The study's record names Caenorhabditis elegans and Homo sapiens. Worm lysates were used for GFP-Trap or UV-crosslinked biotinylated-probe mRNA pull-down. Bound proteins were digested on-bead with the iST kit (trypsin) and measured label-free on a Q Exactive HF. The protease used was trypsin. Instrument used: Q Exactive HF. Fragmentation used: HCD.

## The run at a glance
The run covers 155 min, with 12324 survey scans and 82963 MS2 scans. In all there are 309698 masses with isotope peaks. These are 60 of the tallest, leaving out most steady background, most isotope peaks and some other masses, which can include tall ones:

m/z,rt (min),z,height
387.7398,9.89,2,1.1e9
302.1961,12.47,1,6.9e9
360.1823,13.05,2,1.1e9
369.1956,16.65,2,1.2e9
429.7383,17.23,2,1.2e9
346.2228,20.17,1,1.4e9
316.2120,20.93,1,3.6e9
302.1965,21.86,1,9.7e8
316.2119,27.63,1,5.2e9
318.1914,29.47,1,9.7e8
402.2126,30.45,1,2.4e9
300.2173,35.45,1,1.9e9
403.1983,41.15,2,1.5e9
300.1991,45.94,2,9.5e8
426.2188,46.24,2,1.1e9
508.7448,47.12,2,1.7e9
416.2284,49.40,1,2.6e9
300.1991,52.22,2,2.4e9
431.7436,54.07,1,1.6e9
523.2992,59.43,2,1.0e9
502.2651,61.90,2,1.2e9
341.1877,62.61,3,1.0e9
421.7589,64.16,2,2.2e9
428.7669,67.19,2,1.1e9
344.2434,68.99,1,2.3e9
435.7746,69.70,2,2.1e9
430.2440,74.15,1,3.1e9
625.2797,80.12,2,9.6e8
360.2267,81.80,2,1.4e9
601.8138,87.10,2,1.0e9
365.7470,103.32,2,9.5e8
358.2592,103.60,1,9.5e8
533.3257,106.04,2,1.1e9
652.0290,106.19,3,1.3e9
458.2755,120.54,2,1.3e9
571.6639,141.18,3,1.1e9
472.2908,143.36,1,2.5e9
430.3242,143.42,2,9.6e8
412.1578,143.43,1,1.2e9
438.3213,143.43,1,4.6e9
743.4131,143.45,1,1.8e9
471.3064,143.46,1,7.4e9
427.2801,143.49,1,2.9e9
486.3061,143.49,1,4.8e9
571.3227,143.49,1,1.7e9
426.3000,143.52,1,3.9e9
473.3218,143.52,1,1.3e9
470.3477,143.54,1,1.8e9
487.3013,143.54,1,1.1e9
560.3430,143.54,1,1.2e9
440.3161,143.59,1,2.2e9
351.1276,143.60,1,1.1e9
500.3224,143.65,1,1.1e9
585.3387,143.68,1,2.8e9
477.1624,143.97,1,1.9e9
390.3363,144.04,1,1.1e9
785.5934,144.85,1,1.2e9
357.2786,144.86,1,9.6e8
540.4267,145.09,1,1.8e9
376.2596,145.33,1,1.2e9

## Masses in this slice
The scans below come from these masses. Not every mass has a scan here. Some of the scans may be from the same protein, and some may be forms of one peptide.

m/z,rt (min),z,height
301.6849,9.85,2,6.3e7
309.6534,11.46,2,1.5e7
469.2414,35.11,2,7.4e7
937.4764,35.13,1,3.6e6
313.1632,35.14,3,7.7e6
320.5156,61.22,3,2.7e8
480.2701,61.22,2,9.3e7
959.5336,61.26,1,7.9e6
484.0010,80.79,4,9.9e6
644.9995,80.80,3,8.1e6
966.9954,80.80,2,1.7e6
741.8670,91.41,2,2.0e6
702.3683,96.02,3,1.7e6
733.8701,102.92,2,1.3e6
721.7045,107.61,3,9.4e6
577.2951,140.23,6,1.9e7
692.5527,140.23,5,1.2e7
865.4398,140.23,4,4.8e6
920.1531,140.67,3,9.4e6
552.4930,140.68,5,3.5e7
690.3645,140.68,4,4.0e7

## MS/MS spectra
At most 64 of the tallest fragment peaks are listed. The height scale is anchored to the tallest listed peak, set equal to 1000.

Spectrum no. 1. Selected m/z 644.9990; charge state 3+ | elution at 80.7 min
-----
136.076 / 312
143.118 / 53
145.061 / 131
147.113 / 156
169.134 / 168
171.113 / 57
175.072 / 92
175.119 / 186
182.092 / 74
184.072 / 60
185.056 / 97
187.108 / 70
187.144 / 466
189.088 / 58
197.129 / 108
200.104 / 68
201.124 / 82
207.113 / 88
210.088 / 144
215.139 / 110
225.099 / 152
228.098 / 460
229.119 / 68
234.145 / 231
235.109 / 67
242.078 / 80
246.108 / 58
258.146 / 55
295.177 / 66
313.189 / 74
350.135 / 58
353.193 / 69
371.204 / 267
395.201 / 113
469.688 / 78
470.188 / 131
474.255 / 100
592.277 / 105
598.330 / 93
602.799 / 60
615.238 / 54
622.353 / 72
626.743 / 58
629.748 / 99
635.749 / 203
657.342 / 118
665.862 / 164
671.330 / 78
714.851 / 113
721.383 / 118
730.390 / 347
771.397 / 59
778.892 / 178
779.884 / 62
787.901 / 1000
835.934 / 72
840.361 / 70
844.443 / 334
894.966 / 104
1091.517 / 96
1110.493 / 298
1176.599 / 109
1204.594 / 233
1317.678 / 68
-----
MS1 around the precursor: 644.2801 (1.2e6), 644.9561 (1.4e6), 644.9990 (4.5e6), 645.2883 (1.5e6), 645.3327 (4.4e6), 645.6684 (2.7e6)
Assignments: y1 (147.113) | y2 (234.145) | y3 (371.204) | y5 (598.330) | y10(2+) (622.353) | y11(2+) (665.862) | y12(2+) (730.390) | y13(2+) (787.901) | y14(2+) (844.443) | y15(2+) (894.966) | b2 (145.061) | b3 (246.108) | y3-H2O (353.193) | y12-H2O(2+) (721.383) | y13-H2O(2+) (778.892) | y14-NH3(2+) (835.934) | b3-H2O (228.098) | int. TI-CO (187.144) | int. ST (189.088) | int. TI-H2O (197.129) | int. ID-CO (201.124) | int. TI (215.139) | int. HS (225.099) | int. ID (229.119)
Best candidate: GSTIDESQRFTINLHSK
Assignment confidence: 0.99

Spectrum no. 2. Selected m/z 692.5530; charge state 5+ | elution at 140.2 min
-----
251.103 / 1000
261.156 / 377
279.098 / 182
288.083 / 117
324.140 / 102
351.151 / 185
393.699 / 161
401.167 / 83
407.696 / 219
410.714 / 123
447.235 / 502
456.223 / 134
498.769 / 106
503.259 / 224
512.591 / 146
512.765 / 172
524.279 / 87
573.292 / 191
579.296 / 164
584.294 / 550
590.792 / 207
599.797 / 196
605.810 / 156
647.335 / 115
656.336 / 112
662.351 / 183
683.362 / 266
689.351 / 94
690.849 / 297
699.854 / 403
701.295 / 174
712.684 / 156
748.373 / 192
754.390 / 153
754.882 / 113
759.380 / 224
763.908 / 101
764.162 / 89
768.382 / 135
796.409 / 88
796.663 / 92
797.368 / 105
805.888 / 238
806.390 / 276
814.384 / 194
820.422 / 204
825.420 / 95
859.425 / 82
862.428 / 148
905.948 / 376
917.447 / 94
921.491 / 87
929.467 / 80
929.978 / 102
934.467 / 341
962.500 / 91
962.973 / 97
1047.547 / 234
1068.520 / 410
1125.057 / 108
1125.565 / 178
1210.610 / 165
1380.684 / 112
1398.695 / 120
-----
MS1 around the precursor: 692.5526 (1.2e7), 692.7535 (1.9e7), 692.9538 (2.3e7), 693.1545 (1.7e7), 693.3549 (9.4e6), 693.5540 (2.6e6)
Assignments: y3 (261.156) | y4 (447.235) | y5 (584.294) | y6 (683.362) | y7 (820.422) | y7(2+) (410.714) | y8 (934.467) | y9 (1047.547) | y9(2+) (524.279) | y10 (1210.610) | y10(2+) (605.810) | y11(2+) (662.351) | y13(2+) (748.373) | y14(2+) (805.888) | y15(2+) (862.428) | y16(2+) (905.948) | y20(3+) (754.390) | b2 (279.098) | b5 (701.295) | b5(2+) (351.151) | b6 (814.384) | b6(2+) (407.696) | b7(2+) (456.223) | b8(2+) (512.765) | b10(2+) (599.797) | b11(2+) (656.336) | b12 (1398.695) | b12(2+) (699.854) | b13(2+) (768.382) | b13(3+) (512.591) | b15(3+) (579.296) | b19(2+) (1068.520) | b19(3+) (712.684) | b20(2+) (1125.057) | y8-NH3 (917.447) | b10-H2O(2+) (590.792) | b11-H2O(2+) (647.335) | b12-H2O (1380.684) | b12-H2O(2+) (690.849) | b13-H2O(2+) (759.380) | a2 (251.103) | int. DGD (288.083) | int. IDGD (401.167) | y14(2+) 13C (806.390) | b20(2+) 13C (1125.565)
Best candidate: DYEHRLPLSSISHLSIDGDLYLNHVHWGGK
Assignment confidence: 0.99

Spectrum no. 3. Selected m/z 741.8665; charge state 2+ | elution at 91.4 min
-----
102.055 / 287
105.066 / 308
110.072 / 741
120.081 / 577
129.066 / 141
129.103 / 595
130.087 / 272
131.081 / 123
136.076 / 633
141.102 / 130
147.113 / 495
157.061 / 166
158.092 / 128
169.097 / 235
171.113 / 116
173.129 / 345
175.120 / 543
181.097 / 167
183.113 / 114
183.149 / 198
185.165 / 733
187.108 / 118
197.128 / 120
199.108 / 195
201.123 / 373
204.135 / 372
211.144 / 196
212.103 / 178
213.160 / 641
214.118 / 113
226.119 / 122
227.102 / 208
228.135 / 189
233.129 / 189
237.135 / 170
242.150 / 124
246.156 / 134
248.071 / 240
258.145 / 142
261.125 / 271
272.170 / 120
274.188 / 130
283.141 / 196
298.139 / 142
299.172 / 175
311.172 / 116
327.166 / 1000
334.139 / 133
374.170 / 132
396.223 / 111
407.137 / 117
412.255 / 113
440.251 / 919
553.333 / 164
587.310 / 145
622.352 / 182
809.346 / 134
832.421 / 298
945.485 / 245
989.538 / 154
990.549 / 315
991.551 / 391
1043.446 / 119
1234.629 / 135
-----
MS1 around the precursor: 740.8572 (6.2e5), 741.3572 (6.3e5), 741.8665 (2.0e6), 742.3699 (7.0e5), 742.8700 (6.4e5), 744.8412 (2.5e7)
Assignments: y1 (147.113) | y2 (204.135) | y7 (809.346) | y9 (1043.446) | b2 (213.160) | y1-H2O (129.103) | y1-NH3 (130.087) | y2-NH3 (187.108) | a2 (185.165) | imm E (102.055) | imm F (120.081)
Best candidate: IVLNSFSNGEW(diox)GK
Assignment confidence: 0.35

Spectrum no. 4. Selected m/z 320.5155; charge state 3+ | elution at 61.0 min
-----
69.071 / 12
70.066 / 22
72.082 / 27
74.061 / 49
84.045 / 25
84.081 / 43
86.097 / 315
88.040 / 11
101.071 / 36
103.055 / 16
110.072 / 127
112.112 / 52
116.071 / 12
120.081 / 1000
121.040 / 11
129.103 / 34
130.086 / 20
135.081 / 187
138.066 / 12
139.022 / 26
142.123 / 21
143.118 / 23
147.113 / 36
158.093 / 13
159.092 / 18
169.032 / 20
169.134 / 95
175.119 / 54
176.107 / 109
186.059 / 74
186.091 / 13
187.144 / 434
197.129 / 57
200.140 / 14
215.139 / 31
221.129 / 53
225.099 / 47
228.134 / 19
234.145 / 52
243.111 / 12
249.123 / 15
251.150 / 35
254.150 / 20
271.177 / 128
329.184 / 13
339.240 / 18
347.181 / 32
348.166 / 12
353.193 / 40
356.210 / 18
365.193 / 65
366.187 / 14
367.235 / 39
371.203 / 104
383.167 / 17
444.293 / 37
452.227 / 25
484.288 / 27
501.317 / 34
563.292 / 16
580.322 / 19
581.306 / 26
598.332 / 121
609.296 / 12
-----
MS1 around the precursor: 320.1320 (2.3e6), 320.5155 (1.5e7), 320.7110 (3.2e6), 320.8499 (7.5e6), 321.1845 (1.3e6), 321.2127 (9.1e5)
Relative to scan 1, the neutral mass is about 973.45 Da lighter. The peaks in common include that scan's y1, y2, y3 and y5.
Assignments: y1 (147.113) | y1(2+) (74.061) | y2 (234.145) | y3 (371.203) | y4 (484.288) | y5 (598.332) | y6(2+) (356.210) | b2 (249.123) | y1-H2O (129.103) | y1-NH3 (130.086) | y3-H2O (353.193) | y5-H2O (580.322) | y5-NH3 (581.306) | a2 (221.129) | int. TI-CO (187.144) | int. TI-H2O (197.129) | int. IN-CO (200.140) | int. TI (215.139) | int. HS (225.099) | int. IN (228.134) | int. LH (251.150) | int. TIN (329.184) | int. NLH (365.193) | int. NLHS (452.227) | imm K-NH3 (84.081) | imm L/I (86.097) | imm H (110.072) | imm F (120.081)
Best candidate: FTINLHSK
Assignment confidence: 0.99

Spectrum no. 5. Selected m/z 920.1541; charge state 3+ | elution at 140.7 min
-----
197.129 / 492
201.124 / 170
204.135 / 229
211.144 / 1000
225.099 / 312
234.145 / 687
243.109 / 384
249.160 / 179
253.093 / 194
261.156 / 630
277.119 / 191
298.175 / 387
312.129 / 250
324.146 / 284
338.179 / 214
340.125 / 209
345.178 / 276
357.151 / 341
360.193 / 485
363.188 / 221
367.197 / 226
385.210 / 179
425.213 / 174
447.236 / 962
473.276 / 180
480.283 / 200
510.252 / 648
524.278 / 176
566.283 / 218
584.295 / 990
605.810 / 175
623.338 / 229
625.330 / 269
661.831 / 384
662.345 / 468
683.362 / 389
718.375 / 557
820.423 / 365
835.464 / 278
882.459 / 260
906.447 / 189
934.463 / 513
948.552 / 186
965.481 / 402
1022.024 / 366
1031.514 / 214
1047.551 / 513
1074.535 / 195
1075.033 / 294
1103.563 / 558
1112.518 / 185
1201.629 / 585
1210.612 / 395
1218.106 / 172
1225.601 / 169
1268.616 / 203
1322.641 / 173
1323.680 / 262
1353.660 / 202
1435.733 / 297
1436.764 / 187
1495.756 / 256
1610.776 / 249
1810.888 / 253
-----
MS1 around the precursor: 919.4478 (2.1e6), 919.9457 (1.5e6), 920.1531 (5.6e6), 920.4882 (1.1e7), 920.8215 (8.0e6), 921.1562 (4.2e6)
Relative to scan 2, the neutral mass is about 700.29 Da lighter. The peaks in common include scan 2's y6, y7, y8, y9, y9(2+), y10, y10(2+) and y11(2+). Moved by the same mass, divided by the ion's charge: scan 2's b19(2+) to 718.375 (b14(2+) here).
Assignments: y2 (204.135) | y3 (261.156) | y4 (447.236) | y5 (584.295) | y6 (683.362) | y7 (820.423) | y8 (934.463) | y9 (1047.551) | y9(2+) (524.278) | y10 (1210.612) | y10(2+) (605.810) | y11(2+) (662.345) | y13 (1495.756) | y14 (1610.776) | y16 (1810.888) | y19(2+) (1074.535) | y22(2+) (1218.106) | y24(3+) (882.459) | b2 (211.144) | b8 (835.464) | b9 (948.552) | b14 (1435.733) | b14(2+) (718.375) | b5-H2O (480.283) | int. LS (201.124) | int. SH (225.099) | int. PLS (298.175) | int. HW (324.146) | int. PLSS (385.210) | int. SISH (425.213) | y19(2+) 13C (1075.033)
Best candidate: LPLSSISHLSIDGDLYLNHVHWGGK
Assignment confidence: 0.99

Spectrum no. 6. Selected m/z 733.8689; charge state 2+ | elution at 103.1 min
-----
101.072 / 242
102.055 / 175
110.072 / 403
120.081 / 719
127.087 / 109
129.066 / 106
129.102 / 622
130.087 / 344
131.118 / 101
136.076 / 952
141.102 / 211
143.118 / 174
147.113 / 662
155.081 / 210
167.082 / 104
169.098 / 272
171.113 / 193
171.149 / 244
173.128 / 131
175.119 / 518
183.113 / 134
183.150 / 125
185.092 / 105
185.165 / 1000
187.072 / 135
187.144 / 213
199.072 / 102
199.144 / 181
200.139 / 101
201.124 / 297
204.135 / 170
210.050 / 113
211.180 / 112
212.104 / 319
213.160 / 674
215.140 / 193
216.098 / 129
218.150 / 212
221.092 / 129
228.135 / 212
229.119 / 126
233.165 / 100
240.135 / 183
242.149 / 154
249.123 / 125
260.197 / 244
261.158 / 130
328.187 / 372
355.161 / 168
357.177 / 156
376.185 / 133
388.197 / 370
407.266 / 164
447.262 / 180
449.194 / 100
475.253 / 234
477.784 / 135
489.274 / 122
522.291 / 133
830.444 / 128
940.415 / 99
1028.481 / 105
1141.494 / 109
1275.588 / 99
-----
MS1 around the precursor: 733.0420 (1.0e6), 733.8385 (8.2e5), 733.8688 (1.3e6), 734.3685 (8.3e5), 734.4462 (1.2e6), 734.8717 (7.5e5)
Assignments: y1 (147.113) | y2 (204.135) | y8 (940.415) | y10 (1141.494) | b2 (213.160) | y1-H2O (129.102) | y1-NH3 (130.087) | y3-H2O (388.197) | a2 (185.165) | imm E (102.055) | imm F (120.081)
Best candidate: IVLNSFSNGEW(ox)GK
Assignment confidence: 0.35

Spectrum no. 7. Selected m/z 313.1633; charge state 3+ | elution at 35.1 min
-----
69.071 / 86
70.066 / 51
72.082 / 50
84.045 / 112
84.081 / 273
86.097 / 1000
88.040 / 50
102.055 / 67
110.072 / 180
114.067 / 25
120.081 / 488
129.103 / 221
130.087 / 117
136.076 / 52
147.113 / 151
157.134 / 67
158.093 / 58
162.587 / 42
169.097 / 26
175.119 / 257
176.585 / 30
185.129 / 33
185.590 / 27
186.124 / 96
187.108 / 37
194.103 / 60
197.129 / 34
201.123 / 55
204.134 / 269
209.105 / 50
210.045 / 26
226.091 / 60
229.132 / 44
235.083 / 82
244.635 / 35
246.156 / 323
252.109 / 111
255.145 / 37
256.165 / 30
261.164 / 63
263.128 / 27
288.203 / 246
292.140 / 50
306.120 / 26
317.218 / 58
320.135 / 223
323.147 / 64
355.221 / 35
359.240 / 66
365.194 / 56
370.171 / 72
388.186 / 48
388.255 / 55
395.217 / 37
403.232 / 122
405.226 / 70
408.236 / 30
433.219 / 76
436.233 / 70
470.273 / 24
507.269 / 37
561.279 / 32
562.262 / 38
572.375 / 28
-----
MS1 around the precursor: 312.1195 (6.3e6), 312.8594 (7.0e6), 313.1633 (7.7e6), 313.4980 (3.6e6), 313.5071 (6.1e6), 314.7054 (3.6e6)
Assignments: y1 (175.119) | y2 (288.203) | y3 (403.232) | b2 (186.124) | b4 (388.186) | y1-NH3 (158.093) | b2-NH3 (169.097) | b4-H2O (370.171) | b4-H2O(2+) (185.590) | imm K-NH3 (84.081) | imm L/I (86.097) | imm D (88.040) | imm F (120.081)
Best candidate: KGDSFDIR
Assignment confidence: 0.98
Likely co-fragmented peptide: INHAIAIGK (3+, m/z 312.86): y1 (147.113) | y2 (204.134) | y3 (317.218) | b3 (365.194) | y4 (388.255) | b4 (436.233) | y6 (572.375)

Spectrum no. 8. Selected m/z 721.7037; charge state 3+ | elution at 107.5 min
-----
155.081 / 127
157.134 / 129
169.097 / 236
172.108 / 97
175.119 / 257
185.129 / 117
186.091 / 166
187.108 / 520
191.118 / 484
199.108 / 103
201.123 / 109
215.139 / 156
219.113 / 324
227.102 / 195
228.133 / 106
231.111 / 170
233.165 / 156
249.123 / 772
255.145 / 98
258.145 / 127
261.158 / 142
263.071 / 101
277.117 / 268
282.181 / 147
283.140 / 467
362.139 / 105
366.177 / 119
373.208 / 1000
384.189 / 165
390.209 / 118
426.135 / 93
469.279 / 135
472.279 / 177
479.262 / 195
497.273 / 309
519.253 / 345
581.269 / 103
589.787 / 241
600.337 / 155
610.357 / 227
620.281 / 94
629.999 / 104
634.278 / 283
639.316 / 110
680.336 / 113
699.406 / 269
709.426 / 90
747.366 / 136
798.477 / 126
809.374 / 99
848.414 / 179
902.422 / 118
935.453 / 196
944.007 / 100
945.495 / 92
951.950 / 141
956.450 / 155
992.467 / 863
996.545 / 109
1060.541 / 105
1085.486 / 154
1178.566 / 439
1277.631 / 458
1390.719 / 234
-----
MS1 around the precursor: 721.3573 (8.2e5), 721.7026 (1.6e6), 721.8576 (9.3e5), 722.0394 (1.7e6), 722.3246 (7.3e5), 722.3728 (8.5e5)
Assignments: y1 (175.119) | y3 (390.209) | y4 (519.253) | y5 (634.278) | y6 (747.366) | y7 (848.414) | y8 (935.453) | y9 (992.467) | y10 (1178.566) | y10(2+) (589.787) | y11 (1277.631) | y11(2+) (639.316) | y12 (1390.719) | y17(2+) (944.007) | b2 (277.117) | y10-NH3(2+) (581.269) | a2 (249.123) | int. PGQ (283.140) | int. PGQT (384.189) | int. PGQTL (497.273) | int. PGQTLI (610.357)
Best candidate: FEPGQTLIVK(cm)GSTIDESQR
Assignment confidence: 0.75

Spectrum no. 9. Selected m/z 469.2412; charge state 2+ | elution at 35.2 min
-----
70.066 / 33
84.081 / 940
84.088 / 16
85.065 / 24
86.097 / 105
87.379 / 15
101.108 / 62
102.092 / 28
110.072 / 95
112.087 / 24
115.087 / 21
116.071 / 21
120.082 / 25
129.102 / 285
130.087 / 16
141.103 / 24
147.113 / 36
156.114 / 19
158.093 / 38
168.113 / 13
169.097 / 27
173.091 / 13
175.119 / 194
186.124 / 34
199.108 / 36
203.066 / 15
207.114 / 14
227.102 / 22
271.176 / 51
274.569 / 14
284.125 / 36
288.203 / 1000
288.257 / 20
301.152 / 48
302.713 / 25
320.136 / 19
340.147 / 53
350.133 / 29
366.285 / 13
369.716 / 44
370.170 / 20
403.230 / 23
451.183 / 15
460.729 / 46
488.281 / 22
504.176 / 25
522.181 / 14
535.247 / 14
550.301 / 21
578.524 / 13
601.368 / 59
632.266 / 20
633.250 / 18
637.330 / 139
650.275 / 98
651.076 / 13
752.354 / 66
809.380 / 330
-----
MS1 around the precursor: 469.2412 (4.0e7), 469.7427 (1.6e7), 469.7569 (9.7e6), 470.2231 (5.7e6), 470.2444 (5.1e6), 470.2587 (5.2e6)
Same neutral mass as scan 7, at another charge and at about the same time. Shared peaks include that scan's b2, y1, y2 and y3.
Assignments: y1 (175.119) | y2 (288.203) | y3 (403.230) | y4 (550.301) | y5 (637.330) | y6 (752.354) | y7 (809.380) | b2 (186.124) | b3 (301.152) | b5 (535.247) | b6 (650.275) | y1-NH3 (158.093) | y2-NH3 (271.176) | b2-H2O (168.113) | b2-NH3 (169.097) | b3-NH3 (284.125) | b4-H2O (370.170) | b6-H2O (632.266) | b6-NH3 (633.250) | a1 (101.108) | parent-NH3(2+) (460.729) | int. DS (203.066) | int. DSF (350.133) | imm K-NH3 (84.081) | imm L/I (86.097) | imm R-NH3 (112.087) | imm F (120.082)
Best candidate: KGDSFDIR
Assignment confidence: 0.99

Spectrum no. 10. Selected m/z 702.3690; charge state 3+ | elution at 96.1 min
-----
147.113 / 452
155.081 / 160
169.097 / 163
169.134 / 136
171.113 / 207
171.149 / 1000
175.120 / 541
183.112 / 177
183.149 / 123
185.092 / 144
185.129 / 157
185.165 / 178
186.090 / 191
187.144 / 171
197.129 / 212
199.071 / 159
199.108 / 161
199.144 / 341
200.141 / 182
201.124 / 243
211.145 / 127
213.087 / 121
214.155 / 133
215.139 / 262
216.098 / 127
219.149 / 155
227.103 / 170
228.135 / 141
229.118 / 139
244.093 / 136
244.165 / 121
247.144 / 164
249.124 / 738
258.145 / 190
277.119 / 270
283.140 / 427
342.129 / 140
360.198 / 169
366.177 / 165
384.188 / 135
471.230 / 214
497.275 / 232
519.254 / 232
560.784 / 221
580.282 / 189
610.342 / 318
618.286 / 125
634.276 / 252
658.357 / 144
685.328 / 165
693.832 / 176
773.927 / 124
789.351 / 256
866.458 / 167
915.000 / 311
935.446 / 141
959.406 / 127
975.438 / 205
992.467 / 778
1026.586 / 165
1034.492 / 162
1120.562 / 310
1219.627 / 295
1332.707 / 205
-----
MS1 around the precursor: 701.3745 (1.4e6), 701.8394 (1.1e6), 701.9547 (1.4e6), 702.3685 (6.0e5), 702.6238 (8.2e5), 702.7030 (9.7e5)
Assignments: y1 (175.120) | y4 (519.254) | y5 (634.276) | y8 (935.446) | y9 (992.467) | y10 (1120.562) | y10(2+) (560.784) | y11 (1219.627) | y12 (1332.707) | y14(2+) (773.927) | y17(2+) (915.000) | b2 (277.119) | y9-NH3 (975.438) | a2 (249.124) | int. PGQ (283.140) | int. PGQT (384.188) | int. PGQTL (497.275)
Best candidate: FEPGQTLIVKGSTIDESQR
Assignment confidence: 0.99

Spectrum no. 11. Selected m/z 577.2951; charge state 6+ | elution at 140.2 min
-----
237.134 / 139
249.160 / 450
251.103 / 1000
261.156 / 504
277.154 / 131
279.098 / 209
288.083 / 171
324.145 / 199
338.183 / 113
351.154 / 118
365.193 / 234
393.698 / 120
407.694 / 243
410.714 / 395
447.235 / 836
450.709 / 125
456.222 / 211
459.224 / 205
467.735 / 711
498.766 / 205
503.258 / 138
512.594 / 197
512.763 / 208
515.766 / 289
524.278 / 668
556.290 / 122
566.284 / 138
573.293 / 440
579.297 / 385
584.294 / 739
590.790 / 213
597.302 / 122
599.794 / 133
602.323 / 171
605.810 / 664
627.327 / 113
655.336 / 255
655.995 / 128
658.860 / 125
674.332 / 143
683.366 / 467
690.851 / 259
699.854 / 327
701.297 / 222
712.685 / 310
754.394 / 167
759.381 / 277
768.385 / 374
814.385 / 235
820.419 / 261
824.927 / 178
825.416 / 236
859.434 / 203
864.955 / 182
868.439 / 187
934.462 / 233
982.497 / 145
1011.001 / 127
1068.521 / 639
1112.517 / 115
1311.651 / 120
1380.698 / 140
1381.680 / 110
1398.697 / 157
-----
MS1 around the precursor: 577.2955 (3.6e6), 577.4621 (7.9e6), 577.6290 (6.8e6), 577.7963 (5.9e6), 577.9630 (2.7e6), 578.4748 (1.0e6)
Same neutral mass as scan 2, at another charge and at about the same time. Recurring here: scan 2's y5, y6, y7, y7(2+), y8, y9(2+), y10(2+) and y20(3+).
Assignments: y3 (261.156) | y4 (447.235) | y5 (584.294) | y6 (683.366) | y7 (820.419) | y7(2+) (410.714) | y8 (934.462) | y8(2+) (467.735) | y9(2+) (524.278) | y10(2+) (605.810) | y20(3+) (754.394) | b2 (279.098) | b5 (701.297) | b5(2+) (351.154) | b6 (814.385) | b6(2+) (407.694) | b7(2+) (456.222) | b8(2+) (512.763) | b10(2+) (599.794) | b12 (1398.697) | b12(2+) (699.854) | b13(2+) (768.385) | b13(3+) (512.594) | b14(2+) (824.927) | b15(2+) (868.439) | b15(3+) (579.297) | b17(2+) (982.497) | b17(3+) (655.336) | b18(2+) (1011.001) | b19(2+) (1068.521) | b19(3+) (712.685) | y8-NH3(2+) (459.224) | y9-NH3(2+) (515.766) | y10-NH3(2+) (597.302) | b10-H2O(2+) (590.790) | b12-H2O (1380.698) | b12-NH3 (1381.680) | b12-H2O(2+) (690.851) | b13-H2O(2+) (759.381) | b15-H2O(2+) (859.434) | a2 (251.103) | int. HV (237.134) | int. LY-CO (249.160) | int. LY (277.154) | int. DGD (288.083) | int. HW (324.145) | int. ISH (338.183) | int. LNH (365.193)
Best candidate: DYEHRLPLSSISHLSIDGDLYLNHVHWGGK
Assignment confidence: 0.99

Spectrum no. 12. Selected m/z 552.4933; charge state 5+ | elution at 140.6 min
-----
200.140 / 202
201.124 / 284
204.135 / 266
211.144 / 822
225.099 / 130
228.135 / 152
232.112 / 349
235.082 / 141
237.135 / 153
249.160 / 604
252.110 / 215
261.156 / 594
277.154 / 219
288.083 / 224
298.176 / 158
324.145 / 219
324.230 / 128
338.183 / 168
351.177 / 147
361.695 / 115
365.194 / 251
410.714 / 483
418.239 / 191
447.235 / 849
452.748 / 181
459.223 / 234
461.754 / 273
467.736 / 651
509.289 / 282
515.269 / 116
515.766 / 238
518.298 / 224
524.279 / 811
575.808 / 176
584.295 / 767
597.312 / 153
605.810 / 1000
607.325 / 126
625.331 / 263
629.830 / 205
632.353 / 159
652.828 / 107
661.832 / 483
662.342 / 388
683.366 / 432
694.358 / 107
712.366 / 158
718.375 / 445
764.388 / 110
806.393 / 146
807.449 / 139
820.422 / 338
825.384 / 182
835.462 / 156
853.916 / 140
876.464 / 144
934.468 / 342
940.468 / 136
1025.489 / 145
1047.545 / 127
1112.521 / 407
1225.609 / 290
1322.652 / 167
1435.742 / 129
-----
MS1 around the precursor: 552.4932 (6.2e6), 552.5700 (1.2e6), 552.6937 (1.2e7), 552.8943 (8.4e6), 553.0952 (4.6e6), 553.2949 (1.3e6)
Same neutral mass as scan 5, at another charge and at about the same time. Shared peaks include scan 5's y4, y5, y6, y7, y8, y9, y9(2+) and y10(2+).
Assignments: y2 (204.135) | y3 (261.156) | y4 (447.235) | y5 (584.295) | y6 (683.366) | y7 (820.422) | y7(2+) (410.714) | y8 (934.468) | y8(2+) (467.736) | y9 (1047.545) | y9(2+) (524.279) | y10(2+) (605.810) | b2 (211.144) | b3 (324.230) | b8 (835.462) | b8(2+) (418.239) | b10(2+) (518.298) | b12(2+) (632.353) | b14 (1435.742) | b14(2+) (718.375) | y8-NH3(2+) (459.223) | y9-NH3(2+) (515.766) | y15-NH3(2+) (853.916) | b10-H2O(2+) (509.289) | int. LN-CO (200.140) | int. LS (201.124) | int. SH (225.099) | int. LN (228.135) | int. HV (237.135) | int. LY-CO (249.160) | int. NH (252.110) | int. LY (277.154) | int. DGD (288.083) | int. PLS (298.176) | int. HW (324.145) | int. ISH (338.183) | int. NHV (351.177) | int. LNH (365.194)
Best candidate: LPLSSISHLSIDGDLYLNHVHWGGK
Assignment confidence: 0.99

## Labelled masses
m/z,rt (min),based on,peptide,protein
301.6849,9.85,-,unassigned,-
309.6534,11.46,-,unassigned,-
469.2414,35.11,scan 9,KGDSFDIR,lec-1
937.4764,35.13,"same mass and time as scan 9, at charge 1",KGDSFDIR,lec-1
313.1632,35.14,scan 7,KGDSFDIR,lec-1
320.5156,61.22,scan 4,FTINLHSK,lec-1
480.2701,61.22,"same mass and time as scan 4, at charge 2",FTINLHSK,lec-1
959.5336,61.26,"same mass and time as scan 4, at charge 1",FTINLHSK,lec-1
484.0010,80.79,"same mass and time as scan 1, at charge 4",GSTIDESQRFTINLHSK,lec-1
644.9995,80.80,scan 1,GSTIDESQRFTINLHSK,lec-1
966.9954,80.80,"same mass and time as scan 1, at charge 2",GSTIDESQRFTINLHSK,lec-1
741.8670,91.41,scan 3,IVLNSFSNGEW(diox)GK (only a guess),"lec-1, if the peptide is right"
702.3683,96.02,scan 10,FEPGQTLIVKGSTIDESQR,lec-1
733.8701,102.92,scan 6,IVLNSFSNGEW(ox)GK (only a guess),"lec-1, if the peptide is right"
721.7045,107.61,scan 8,FEPGQTLIVK(cm)GSTIDESQR (uncertain),"lec-1, if the peptide is right"
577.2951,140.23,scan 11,DYEHRLPLSSISHLSIDGDLYLNHVHWGGK,lec-1
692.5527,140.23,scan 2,DYEHRLPLSSISHLSIDGDLYLNHVHWGGK,lec-1
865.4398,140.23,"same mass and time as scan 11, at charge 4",DYEHRLPLSSISHLSIDGDLYLNHVHWGGK,lec-1
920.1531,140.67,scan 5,LPLSSISHLSIDGDLYLNHVHWGGK,lec-1
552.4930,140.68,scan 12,LPLSSISHLSIDGDLYLNHVHWGGK,lec-1
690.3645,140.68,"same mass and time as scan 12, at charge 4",LPLSSISHLSIDGDLYLNHVHWGGK,lec-1

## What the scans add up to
- Scans 1, 2, 4, 5, 7, 9, 10, 11 and 12: 6 peptides of 32 kDa beta-galactoside-binding lectin (lec-1, P36573). These scans cover residues 21-47, 91-98 and 117-146 of its 279 residues. Scans 3, 6 and 8 may belong here too.